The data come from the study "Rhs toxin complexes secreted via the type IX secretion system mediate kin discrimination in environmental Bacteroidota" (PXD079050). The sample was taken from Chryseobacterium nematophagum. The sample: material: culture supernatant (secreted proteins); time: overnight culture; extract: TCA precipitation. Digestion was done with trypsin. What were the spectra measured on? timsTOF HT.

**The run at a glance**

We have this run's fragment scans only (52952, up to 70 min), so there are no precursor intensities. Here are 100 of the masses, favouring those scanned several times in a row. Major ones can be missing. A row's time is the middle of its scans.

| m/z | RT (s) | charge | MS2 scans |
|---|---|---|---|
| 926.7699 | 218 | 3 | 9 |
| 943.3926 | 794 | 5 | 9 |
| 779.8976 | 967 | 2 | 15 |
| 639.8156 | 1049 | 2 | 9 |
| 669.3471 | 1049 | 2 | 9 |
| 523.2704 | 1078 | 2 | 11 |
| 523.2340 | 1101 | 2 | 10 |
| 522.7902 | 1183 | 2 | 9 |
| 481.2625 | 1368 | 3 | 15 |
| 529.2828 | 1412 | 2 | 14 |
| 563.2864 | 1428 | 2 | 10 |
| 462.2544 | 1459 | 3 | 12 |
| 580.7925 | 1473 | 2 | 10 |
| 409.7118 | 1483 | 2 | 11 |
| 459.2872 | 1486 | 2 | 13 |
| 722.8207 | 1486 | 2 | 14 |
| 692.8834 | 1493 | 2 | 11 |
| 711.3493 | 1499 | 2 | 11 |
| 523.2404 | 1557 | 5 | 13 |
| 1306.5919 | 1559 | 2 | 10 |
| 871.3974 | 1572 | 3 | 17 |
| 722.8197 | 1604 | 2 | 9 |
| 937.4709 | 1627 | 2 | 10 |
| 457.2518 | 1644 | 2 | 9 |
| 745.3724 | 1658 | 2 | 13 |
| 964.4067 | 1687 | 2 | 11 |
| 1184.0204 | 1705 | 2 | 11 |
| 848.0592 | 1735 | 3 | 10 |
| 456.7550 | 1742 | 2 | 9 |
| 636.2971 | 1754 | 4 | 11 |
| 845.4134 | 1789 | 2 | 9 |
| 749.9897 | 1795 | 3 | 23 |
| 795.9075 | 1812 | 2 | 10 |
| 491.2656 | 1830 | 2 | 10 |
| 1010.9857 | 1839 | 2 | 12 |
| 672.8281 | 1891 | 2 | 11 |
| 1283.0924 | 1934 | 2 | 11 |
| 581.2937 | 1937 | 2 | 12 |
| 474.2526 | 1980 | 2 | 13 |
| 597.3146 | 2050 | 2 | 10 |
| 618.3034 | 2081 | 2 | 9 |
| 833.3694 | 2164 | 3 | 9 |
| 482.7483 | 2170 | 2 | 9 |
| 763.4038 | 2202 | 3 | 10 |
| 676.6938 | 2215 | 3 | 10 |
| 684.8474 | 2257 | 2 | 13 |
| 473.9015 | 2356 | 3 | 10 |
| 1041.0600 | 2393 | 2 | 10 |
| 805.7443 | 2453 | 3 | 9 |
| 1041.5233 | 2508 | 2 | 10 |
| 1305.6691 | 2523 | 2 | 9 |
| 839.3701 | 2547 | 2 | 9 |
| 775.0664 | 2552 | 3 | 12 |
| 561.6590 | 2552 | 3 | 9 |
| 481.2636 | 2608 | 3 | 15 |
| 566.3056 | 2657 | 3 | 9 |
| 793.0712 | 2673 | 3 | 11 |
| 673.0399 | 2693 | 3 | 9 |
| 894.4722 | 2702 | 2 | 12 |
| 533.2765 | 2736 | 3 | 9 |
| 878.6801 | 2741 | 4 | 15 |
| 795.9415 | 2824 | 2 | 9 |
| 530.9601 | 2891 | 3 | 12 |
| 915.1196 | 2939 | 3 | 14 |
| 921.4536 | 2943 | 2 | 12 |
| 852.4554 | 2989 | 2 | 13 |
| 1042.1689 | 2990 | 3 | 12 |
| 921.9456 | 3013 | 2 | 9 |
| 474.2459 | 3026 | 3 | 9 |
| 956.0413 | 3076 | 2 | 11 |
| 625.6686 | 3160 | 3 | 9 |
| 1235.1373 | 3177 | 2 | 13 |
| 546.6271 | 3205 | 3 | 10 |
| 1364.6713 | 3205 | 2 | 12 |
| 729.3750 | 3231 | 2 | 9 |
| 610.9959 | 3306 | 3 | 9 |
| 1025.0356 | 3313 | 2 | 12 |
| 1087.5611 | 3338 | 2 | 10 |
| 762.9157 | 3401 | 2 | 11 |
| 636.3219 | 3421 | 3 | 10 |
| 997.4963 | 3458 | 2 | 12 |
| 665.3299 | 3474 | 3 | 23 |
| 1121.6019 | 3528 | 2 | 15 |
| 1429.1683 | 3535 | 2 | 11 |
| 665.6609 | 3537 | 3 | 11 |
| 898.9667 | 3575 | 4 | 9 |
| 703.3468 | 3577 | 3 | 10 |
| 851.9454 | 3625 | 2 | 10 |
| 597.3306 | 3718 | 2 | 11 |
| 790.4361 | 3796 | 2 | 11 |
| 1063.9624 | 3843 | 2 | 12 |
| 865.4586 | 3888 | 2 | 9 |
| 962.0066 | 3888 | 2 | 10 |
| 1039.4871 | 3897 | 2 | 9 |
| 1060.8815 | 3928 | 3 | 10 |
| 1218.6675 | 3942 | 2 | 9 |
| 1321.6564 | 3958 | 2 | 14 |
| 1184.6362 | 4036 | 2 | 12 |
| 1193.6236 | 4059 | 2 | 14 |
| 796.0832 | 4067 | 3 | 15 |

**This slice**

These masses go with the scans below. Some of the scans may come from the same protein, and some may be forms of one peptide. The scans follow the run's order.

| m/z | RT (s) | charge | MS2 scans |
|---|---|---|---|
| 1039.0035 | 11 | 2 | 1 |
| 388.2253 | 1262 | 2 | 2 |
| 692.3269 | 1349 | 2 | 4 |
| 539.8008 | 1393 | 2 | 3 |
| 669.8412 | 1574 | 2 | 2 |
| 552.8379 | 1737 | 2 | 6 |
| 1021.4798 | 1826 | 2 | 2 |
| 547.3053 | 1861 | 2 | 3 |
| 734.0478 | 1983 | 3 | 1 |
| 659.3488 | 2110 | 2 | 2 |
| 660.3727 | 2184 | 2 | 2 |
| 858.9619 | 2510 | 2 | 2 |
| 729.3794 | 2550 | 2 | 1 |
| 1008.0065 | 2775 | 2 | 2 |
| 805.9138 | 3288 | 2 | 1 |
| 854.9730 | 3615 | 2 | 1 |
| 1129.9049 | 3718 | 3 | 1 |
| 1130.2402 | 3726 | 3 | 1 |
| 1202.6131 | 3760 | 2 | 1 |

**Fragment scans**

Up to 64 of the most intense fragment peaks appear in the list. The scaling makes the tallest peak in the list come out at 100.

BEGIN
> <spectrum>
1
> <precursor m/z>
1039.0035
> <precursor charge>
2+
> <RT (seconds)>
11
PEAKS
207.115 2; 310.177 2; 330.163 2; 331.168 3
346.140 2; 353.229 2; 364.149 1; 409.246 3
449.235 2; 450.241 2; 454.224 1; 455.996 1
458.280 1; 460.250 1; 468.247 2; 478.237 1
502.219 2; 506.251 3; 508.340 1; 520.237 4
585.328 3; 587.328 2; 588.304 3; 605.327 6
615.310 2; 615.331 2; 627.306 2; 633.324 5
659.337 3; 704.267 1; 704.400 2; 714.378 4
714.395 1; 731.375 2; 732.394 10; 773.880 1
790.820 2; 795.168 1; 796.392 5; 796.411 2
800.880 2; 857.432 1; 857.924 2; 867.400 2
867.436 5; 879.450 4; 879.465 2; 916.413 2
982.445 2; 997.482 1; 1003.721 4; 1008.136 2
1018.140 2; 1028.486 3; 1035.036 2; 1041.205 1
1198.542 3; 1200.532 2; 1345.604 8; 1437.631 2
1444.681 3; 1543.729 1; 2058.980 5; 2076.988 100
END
Shortlist:
1. FSEIGVVFSEDAHYSVYK (confident)
From: Aspartate aminotransferase family protein (D1632_01490, A0A3M7LGL5)
What each peak is:
ion	m/z
y2	310.177
y3	409.246
y5	659.337
y6	796.392
y7	867.436
y8	982.445
y10	1198.542
y11	1345.604
y12	1444.681
y13	1543.729
y14++	800.880
y15++	857.432
b3	364.149
b6	633.324
b7	732.394
b8	879.465
b3-H2O	346.140
b6-H2O	615.310
b7-H2O	714.378
a2	207.115
a6	605.327
a7	704.400
precursor	2076.988
int. SEI	330.163

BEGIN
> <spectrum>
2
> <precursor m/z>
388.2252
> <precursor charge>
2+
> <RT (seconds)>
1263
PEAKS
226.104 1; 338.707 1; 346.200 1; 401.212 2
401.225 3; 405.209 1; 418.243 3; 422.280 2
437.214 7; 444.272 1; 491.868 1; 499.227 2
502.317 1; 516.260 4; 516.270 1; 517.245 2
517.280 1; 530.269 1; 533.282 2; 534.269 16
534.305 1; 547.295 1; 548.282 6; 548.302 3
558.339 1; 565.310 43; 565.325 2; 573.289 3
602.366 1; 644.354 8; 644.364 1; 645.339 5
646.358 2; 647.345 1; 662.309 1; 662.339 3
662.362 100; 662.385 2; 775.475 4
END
Shortlist: no confident match

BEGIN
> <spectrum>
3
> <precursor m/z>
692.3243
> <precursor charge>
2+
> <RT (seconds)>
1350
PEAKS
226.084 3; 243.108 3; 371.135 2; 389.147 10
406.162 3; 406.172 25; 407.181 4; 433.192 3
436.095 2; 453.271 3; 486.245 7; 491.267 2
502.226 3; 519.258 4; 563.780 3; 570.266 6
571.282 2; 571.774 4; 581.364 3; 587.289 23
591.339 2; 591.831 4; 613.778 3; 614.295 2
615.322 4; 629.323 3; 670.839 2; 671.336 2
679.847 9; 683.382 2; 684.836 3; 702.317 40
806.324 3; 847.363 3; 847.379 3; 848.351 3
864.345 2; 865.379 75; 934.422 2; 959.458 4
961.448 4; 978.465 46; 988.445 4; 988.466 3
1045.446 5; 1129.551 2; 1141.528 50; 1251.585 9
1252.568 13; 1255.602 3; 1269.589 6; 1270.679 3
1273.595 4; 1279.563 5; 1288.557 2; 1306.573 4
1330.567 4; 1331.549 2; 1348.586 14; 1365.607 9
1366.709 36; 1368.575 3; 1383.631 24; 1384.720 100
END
Shortlist:
1. NQYLYDTSHSR (confident)
From: CHAP domain-containing protein (D1632_15870, A0A3M7L8V7)
What each peak is:
ion	m/z
y4	486.245
y5	587.289
y6	702.317
y7	865.379
y7++	433.192
y8	978.465
y9	1141.528
y10	1269.589
b2	243.108
b3	406.172
b4	519.258
y5-NH3	570.266
y7-H2O	847.363
y7-NH3	848.351
y8-NH3	961.448
y10-H2O	1251.585
y10-NH3	1252.568
b2-NH3	226.084
b3-NH3	389.147
b4-NH3	502.226
precursor	1383.631

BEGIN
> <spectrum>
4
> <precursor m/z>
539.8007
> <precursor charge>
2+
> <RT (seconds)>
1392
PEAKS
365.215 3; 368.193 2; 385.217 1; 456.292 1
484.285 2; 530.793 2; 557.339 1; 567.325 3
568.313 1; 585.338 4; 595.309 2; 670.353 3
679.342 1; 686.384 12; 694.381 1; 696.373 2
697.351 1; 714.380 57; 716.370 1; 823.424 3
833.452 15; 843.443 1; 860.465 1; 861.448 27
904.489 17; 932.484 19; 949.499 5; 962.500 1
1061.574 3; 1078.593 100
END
Shortlist: no confident match

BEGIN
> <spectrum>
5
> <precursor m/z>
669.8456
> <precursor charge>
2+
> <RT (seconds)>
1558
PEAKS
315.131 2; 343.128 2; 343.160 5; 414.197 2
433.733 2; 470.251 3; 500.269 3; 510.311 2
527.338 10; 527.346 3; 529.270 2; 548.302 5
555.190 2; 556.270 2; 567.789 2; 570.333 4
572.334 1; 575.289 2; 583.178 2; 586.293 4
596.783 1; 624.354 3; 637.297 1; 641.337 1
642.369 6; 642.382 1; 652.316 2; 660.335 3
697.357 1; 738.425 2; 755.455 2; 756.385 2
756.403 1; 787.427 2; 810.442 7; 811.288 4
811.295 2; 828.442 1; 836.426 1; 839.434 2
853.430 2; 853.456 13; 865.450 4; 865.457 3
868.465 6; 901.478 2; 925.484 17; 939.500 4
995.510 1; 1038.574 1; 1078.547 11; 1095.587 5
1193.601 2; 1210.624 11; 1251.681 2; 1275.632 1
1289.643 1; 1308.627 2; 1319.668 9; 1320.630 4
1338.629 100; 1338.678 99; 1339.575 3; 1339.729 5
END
Shortlist: no peptide assigned

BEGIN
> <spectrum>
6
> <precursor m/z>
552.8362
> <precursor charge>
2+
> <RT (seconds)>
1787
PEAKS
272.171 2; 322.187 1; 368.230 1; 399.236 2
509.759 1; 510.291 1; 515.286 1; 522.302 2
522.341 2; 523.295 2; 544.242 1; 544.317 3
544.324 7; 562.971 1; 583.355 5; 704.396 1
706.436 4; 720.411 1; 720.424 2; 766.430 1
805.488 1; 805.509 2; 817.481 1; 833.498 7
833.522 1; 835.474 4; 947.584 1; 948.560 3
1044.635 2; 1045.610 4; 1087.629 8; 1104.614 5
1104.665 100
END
Shortlist: no confident match

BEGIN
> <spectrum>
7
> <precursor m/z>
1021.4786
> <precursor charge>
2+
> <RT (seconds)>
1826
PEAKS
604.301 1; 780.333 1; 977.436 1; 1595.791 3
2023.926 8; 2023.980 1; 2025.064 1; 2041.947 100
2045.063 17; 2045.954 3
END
Shortlist:
1. EGMEPVHTAIATGQGC[Carbamidomethyl]EVR (possible)
From: CHAP domain-containing protein (D1632_15870, A0A3M7L8V7), if the peptide is right
What each peak is:
ion	m/z
y9	977.436
y15	1595.791
b7	780.333
precursor	2041.947

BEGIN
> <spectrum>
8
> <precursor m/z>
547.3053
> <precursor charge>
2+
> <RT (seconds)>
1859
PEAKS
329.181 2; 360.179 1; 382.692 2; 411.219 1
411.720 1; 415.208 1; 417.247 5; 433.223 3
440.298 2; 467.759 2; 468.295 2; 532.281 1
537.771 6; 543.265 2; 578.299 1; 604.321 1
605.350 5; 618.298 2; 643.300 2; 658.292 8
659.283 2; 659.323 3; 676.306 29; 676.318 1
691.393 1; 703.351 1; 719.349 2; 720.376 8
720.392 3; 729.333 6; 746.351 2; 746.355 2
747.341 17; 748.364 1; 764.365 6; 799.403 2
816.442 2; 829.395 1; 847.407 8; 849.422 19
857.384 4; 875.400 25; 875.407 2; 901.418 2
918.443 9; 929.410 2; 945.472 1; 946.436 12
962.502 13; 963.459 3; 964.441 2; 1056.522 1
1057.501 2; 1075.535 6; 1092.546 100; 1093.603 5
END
Shortlist:
1. RPTIHDELL (probable)
From: CHAP domain-containing protein (D1632_15870, A0A3M7L8V7)
What each peak is:
ion	m/z
b4	468.295
b5	605.350
b6	720.376
b7	849.422
b8	962.502
y7-H2O++	411.720
b6-NH3	703.351
b8-NH3	945.472
a4	440.298
precursor	1093.603

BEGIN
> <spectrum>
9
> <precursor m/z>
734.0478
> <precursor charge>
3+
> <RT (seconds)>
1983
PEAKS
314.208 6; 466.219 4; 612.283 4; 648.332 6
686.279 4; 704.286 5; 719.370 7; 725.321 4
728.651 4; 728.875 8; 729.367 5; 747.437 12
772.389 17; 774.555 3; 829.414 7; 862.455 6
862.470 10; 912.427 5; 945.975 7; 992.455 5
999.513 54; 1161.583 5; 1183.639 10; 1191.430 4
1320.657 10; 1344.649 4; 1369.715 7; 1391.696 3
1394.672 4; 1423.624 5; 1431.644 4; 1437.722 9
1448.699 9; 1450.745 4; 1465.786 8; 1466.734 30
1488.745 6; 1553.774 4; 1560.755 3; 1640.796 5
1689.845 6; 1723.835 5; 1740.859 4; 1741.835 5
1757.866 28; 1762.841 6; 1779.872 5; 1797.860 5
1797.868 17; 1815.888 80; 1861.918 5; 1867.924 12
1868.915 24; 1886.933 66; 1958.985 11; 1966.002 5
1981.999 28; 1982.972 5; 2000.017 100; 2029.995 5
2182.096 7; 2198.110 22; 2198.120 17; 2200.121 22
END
Shortlist:
1. TVLAGTNSSGEAIHDGTTITVR (confident)
From: CHAP domain-containing protein (D1632_15870, A0A3M7L8V7)
What each peak is:
ion	m/z
y7	747.437
y8	862.470
y9	999.513
y11	1183.639
y13	1369.715
y14++	728.875
y15++	772.389
y16++	829.414
y18	1815.888
y19	1886.933
y20	2000.017
b3	314.208
y12-NH3++	648.332
y16-NH3	1640.796
y17-H2O	1740.859
y17-NH3	1741.835
y18-H2O	1797.868
y19-H2O	1868.915
y20-H2O	1981.999
y20-NH3	1982.972
b14-H2O	1320.657
precursor	2200.121

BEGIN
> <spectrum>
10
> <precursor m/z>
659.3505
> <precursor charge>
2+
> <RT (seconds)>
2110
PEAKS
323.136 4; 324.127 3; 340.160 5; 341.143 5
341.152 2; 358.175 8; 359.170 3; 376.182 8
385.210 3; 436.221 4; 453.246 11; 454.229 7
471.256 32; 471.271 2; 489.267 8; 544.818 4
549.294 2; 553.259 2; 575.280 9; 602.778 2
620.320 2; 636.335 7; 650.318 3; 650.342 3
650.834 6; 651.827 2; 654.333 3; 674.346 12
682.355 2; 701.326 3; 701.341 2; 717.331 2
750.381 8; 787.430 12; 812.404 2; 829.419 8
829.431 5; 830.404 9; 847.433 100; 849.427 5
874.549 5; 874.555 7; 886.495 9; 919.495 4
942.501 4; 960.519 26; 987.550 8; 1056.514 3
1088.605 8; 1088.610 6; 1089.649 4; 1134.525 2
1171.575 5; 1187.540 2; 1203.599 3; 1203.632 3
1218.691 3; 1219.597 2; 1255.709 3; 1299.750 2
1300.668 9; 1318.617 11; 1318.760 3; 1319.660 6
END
Shortlist:
1. NDKLPNFLNDK (confident)
From: CHAP domain-containing protein (D1632_15870, A0A3M7L8V7)
What each peak is:
ion	m/z
y3	376.182
y4	489.267
y5	636.335
y6	750.381
y7	847.433
y8	960.519
y9	1088.610
y9++	544.818
y10	1203.632
b3	358.175
b4	471.256
b6	682.355
b7	829.419
b8	942.501
b10	1171.575
y7-NH3	830.404
b3-H2O	340.160
b3-NH3	341.143
b4-H2O	453.246
b4-NH3	454.229
b7-NH3	812.404
precursor-H2O++	650.342
precursor-NH3++	650.834
int. PNF	359.170
int. PNFLND	701.326

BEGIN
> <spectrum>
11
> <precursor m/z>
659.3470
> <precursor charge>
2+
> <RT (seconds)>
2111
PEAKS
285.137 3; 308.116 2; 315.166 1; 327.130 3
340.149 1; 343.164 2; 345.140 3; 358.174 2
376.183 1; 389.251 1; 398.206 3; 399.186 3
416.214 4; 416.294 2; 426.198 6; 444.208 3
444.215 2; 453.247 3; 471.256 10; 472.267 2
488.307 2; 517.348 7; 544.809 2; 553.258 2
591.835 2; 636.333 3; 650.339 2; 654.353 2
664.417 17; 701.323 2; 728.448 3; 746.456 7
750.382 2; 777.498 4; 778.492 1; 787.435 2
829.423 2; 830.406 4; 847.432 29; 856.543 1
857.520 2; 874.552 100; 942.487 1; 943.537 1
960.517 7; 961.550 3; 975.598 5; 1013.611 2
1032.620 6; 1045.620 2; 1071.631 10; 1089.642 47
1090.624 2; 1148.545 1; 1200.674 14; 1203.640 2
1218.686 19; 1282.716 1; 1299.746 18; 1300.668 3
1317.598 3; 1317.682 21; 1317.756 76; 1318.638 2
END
The same precursor as scan 10 and at about the same time. The peaks in common include that scan's b7, y3, y5, y6, y7, y8, y9++ and y10.
Shortlist:
1. NDKLPNFLNDK (probable)
From: CHAP domain-containing protein (D1632_15870, A0A3M7L8V7)
What each peak is:
ion	m/z
y3	376.183
y5	636.333
y6	750.382
y7	847.432
y8	960.517
y9++	544.809
y10	1203.640
b3	358.174
b4	471.256
b7	829.423
y7-NH3	830.406
b4-H2O	453.247
precursor-H2O++	650.339
precursor	1317.682

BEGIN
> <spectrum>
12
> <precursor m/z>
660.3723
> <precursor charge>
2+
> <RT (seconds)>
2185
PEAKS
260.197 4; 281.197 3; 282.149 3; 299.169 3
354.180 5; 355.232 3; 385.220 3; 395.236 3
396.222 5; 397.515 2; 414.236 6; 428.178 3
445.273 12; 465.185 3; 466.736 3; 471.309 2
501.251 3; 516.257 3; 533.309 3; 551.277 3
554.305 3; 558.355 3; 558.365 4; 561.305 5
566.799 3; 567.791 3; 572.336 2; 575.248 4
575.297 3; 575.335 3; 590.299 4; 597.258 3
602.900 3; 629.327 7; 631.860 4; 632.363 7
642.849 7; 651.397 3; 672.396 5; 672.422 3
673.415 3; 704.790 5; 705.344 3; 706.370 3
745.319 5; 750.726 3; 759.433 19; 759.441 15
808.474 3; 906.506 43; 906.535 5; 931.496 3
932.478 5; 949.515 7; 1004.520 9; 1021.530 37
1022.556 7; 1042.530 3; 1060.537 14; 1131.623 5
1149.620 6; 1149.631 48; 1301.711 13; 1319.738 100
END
Shortlist:
1. GLKDFSNLGQIK (confident)
From: Protein glutaminase domain-containing protein (D1631_06395, A0A3M7TDC2)
What each peak is:
ion	m/z
y2	260.197
y4	445.273
y5	558.365
y6	672.396
y7	759.433
y8	906.506
y9	1021.530
y10	1149.631
y11++	631.860
b4	414.236
b5	561.305
b9	932.478
b9++	466.736
b10	1060.537
y9-NH3	1004.520
y10-H2O	1131.623
y10-NH3++	566.799
b3-H2O	281.197
b4-H2O	396.222
b10-H2O	1042.530
a5	533.309
precursor	1319.738
int. LGQ	299.169

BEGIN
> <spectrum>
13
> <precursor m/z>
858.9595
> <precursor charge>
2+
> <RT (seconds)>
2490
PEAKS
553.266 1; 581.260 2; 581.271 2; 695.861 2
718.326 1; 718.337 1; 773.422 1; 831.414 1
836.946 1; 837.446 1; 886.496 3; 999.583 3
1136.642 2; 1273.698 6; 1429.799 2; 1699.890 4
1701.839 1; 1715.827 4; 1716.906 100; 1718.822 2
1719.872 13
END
Shortlist:
1. TGEGVHHLLEQIVER (probable)
From: Elongation factor 4 (lepA, A0A3M7LFE7)
What each peak is:
ion	m/z
y6	773.422
y7	886.496
y8	999.583
y9	1136.642
y10	1273.698
y12	1429.799
b6	581.271
b7	718.326
b8	831.414
precursor	1716.906

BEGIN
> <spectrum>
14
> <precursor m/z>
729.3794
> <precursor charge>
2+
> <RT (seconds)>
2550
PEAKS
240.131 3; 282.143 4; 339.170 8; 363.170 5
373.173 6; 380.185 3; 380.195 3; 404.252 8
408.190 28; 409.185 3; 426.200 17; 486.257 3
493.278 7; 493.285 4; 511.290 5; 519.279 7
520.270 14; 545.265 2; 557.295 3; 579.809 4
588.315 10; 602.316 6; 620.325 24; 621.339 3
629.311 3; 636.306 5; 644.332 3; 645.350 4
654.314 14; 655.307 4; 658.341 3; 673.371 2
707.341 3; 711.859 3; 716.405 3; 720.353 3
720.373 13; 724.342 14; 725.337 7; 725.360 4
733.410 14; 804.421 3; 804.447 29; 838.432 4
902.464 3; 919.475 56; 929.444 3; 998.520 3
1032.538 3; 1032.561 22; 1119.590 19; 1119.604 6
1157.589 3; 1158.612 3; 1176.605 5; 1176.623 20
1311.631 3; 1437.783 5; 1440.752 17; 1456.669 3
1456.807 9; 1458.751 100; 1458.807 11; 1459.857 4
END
Shortlist:
1. [Gln->pyro-Glu]-QGIGSLDALTDKEK (possible)
2. [Gln->pyro-Glu]-QGLGSLDALTDKEK (possible)
These differ only by I and L, which have the same mass.
From: Iron-regulated protein (D1631_12755, A0A3M7TGN1)
What each peak is for the first candidate:
ion	m/z
y3	404.252
y4	519.279
y5	620.325
y6	733.410
y7	804.447
y8	919.475
y9	1032.561
y10	1119.590
y11	1176.605
y12++	645.350
b3	282.143
b4	339.170
b5	426.200
b7	654.314
b8	725.337
b9	838.432
b13	1311.631
y5-H2O	602.316
y11-H2O	1158.612
y11-H2O++	579.809
b5-H2O	408.190
b7-H2O	636.306
b8-H2O	707.341
precursor-H2O++	720.373
int. DKE	373.173

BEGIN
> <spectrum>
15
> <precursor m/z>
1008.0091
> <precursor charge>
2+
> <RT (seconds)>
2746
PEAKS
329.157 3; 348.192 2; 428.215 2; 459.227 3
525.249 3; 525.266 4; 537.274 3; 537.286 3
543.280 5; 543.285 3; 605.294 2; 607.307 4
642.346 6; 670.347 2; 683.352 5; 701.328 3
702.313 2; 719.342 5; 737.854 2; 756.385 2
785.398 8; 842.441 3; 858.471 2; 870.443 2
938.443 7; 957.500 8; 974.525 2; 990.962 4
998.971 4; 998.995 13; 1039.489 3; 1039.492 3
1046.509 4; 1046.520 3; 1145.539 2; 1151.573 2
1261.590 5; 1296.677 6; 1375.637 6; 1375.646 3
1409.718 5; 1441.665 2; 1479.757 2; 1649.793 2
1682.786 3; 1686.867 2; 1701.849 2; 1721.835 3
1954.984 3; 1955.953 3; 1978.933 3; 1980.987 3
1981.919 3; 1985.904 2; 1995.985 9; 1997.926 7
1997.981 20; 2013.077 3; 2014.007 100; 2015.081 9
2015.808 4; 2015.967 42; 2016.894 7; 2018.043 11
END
Shortlist:
1. DLTFQNPEISSITIDGHK (probable)
From: Aspartate aminotransferase family protein (D1632_01490, A0A3M7LGL5)
What each peak is:
ion	m/z
y6	670.347
y9	957.500
y12	1296.677
b5	605.294
b6	719.342
b10	1145.539
b4-H2O	459.227
b6-H2O	701.328
b6-NH3	702.313
precursor-H2O++	998.995
Probable co-eluting peptide: TVDNLVNSQNFTFYAQR/2 at m/z 1009.00, with y4 537.274, b5 543.280, b6 642.346, b7 756.385, y6 785.398, y8 1046.509, y10 1261.590, y11 1375.637

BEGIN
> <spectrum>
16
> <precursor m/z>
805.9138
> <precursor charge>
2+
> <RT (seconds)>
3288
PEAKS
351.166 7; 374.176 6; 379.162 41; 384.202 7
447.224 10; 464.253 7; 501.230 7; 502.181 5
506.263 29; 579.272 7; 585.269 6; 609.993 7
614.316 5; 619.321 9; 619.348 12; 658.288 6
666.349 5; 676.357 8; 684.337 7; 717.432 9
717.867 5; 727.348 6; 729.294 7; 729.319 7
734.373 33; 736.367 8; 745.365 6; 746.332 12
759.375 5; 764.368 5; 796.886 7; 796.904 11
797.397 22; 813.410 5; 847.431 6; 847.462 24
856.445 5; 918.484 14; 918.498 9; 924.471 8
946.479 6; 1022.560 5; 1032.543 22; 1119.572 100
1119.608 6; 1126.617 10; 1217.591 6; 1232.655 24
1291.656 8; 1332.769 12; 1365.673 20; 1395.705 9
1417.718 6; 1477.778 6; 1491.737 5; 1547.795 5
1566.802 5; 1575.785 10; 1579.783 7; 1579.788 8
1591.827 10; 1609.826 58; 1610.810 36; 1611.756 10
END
Shortlist:
1. TNYISNALDIMEVK (confident)
From: Aspartate aminotransferase family protein (D1632_01490, A0A3M7LGL5)
What each peak is:
ion	m/z
y4	506.263
y5	619.348
y6	734.373
y7	847.462
y8	918.498
y9	1032.543
y10	1119.572
y11	1232.655
y12	1395.705
b3	379.162
b5	579.272
b7	764.368
y13-H2O	1491.737
a3	351.166
a7	736.367
precursor-H2O++	796.904
precursor-NH3++	797.397
precursor	1610.810
int. IME	374.176

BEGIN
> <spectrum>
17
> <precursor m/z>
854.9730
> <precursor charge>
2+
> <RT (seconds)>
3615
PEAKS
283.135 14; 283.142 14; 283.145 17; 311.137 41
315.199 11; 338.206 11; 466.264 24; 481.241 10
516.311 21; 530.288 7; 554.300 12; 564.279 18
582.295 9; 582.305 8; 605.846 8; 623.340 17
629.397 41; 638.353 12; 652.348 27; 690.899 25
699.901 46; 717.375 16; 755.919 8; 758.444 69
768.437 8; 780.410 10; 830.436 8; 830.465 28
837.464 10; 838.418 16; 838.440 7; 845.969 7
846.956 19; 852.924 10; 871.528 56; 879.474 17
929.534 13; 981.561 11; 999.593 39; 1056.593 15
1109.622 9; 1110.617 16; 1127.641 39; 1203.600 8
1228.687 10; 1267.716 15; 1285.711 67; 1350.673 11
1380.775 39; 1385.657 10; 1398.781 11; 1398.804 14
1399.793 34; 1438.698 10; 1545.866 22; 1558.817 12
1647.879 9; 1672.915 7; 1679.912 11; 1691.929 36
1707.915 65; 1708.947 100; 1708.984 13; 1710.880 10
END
Shortlist:
1. YFLGTQQLELDLLR (confident)
From: Aspartate aminotransferase family protein (D1632_01490, A0A3M7LGL5)
What each peak is:
ion	m/z
y4	516.311
y5	629.397
y6	758.444
y7	871.528
y8	999.593
y9	1127.641
y10	1228.687
y11	1285.711
y12	1398.804
y12++	699.901
y13	1545.866
b2	311.137
b4	481.241
b5	582.295
b7	838.418
y8-H2O	981.561
y9-H2O	1109.622
y9-NH3	1110.617
y10-H2O++	605.846
y11-H2O	1267.716
y12-H2O	1380.775
y12-H2O++	690.899
b5-H2O	564.279
a2	283.145
a5	554.300
precursor-H2O++	845.969

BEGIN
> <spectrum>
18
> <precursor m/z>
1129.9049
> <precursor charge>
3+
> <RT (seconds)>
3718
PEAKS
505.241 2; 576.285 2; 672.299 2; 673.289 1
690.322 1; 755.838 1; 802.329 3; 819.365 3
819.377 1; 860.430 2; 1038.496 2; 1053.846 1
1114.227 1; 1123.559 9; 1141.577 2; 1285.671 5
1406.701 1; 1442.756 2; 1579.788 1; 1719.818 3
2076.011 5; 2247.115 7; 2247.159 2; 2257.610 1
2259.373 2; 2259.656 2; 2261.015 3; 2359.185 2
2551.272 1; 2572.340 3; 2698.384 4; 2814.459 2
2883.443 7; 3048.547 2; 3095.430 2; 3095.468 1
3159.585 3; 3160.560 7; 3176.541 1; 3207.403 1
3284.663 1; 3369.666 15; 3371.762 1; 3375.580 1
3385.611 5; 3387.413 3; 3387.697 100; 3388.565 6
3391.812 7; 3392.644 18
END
Shortlist:
1. NLNYANEPILGLPGTYLDREQFYDSPFLK (probable)
From: Aspartate aminotransferase family protein (D1632_01490, A0A3M7LGL5)
What each peak is:
ion	m/z
y17	2076.011
y17++	1038.496
y19++	1123.559
y20	2359.185
y23	2698.384
y24++	1406.701
y25	2883.443
y27	3160.560
b4	505.241
b5	576.285
b6	690.322
b7	819.365
b6-NH3	673.289
b7-NH3	802.329
precursor	3387.697

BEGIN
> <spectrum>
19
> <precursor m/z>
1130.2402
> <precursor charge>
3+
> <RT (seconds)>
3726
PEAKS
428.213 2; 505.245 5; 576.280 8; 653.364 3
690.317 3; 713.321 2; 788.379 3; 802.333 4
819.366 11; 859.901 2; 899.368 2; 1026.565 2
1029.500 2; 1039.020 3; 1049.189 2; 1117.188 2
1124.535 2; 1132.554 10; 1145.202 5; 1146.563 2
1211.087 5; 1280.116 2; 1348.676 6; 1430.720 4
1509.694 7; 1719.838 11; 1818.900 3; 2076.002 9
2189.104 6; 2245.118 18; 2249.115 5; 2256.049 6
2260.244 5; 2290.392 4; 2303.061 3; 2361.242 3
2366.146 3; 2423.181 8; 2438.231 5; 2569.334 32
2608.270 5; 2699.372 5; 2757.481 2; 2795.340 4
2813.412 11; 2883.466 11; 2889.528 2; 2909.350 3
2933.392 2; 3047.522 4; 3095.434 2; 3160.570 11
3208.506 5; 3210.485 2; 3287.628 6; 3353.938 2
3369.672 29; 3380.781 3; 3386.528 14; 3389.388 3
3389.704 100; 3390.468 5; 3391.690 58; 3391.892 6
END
Shortlist:
1. NLNYANEPILGLPGTYLDREQFYDSPFLK picked at isotope +1 (probable)
From: Aspartate aminotransferase family protein (D1632_01490, A0A3M7LGL5)
What each peak is:
ion	m/z
y17	2076.002
y18	2189.104
y22	2569.334
y25	2883.466
y27	3160.570
b4	505.245
b5	576.280
b6	690.317
b7	819.366
b9	1029.500
b7-NH3	802.333

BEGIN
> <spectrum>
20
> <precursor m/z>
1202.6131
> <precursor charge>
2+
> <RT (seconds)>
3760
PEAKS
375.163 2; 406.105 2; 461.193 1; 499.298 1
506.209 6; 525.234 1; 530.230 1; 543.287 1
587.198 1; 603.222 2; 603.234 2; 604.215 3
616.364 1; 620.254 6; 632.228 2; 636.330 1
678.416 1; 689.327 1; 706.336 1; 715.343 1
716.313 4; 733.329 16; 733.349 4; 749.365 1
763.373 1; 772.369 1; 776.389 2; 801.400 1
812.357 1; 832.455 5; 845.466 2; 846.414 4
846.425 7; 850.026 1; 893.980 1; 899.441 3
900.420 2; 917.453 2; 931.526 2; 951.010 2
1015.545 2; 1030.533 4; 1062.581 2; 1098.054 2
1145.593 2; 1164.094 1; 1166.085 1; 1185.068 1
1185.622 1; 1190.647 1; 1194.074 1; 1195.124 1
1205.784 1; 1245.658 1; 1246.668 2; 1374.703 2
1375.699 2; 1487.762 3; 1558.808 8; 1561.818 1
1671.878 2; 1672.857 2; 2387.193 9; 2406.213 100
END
Shortlist:
1. NPYMNIIAIEANEVSEELAKR (confident)
From: Aspartate aminotransferase family protein (D1632_01490, A0A3M7LGL5)
What each peak is:
ion	m/z
y7	832.455
y8	931.526
y11	1245.658
y12	1374.703
y13	1487.762
y14	1558.808
y15	1671.878
y18++	1015.545
y20++	1145.593
b3	375.163
b4	506.209
b5	620.254
b6	733.329
b7	846.414
b8	917.453
b9	1030.533
b5-NH3	603.222
b6-NH3	716.313
b8-H2O	899.441
b8-NH3	900.420
y11 M+1	1246.668
y12 M+1	1375.699

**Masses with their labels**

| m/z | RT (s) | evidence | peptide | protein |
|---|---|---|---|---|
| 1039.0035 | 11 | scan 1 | FSEIGVVFSEDAHYSVYK | Aspartate aminotransferase family protein (A0A3M7LGL5) |
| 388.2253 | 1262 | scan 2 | unlabelled | - |
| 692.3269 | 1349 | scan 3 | NQYLYDTSHSR | CHAP domain-containing protein (A0A3M7L8V7) |
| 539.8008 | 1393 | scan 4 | unlabelled | - |
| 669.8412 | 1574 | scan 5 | unlabelled | - |
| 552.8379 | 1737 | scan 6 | unlabelled | - |
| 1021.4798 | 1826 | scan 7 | EGMEPVHTAIATGQGC[Carbamidomethyl]EVR (uncertain) | CHAP domain-containing protein (A0A3M7L8V7), if the peptide is right |
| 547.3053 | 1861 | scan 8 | RPTIHDELL | CHAP domain-containing protein (A0A3M7L8V7) |
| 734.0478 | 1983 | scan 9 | TVLAGTNSSGEAIHDGTTITVR | CHAP domain-containing protein (A0A3M7L8V7) |
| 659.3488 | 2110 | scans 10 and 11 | NDKLPNFLNDK | CHAP domain-containing protein (A0A3M7L8V7) |
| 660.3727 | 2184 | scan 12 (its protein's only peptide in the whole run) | GLKDFSNLGQIK | Protein glutaminase domain-containing protein (A0A3M7TDC2) (rests on one peptide) |
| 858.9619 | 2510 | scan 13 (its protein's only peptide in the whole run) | TGEGVHHLLEQIVER | lepA (rests on one peptide) |
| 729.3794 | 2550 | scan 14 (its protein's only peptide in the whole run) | [Gln->pyro-Glu]-QGIGSLDALTDKEK (I or L uncertain) | Iron-regulated protein (A0A3M7TGN1) (rests on one peptide) |
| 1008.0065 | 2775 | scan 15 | DLTFQNPEISSITIDGHK | Aspartate aminotransferase family protein (A0A3M7LGL5) |
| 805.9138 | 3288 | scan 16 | TNYISNALDIMEVK | Aspartate aminotransferase family protein (A0A3M7LGL5) |
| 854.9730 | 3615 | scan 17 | YFLGTQQLELDLLR | Aspartate aminotransferase family protein (A0A3M7LGL5) |
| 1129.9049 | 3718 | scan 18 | NLNYANEPILGLPGTYLDREQFYDSPFLK | Aspartate aminotransferase family protein (A0A3M7LGL5) |
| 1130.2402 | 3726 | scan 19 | NLNYANEPILGLPGTYLDREQFYDSPFLK picked at isotope +1 | Aspartate aminotransferase family protein (A0A3M7LGL5) |
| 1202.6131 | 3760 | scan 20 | NPYMNIIAIEANEVSEELAKR | Aspartate aminotransferase family protein (A0A3M7LGL5) |

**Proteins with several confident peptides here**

- Scans 1, 15, 16, 17, 18, 19 and 20: 6 peptides of Aspartate aminotransferase family protein (D1632_01490, A0A3M7LGL5). These scans cover residues 22-50, 76-89, 134-151, 244-261, 332-345 and 349-369 of its 417 residues.
- Scans 3, 8, 9, 10 and 11: 4 peptides of CHAP domain-containing protein (D1632_15870, A0A3M7L8V7). These scans cover residues 48-58, 116-126, 184-205 and 211-219 of its 219 residues. Scan 7 may belong here too.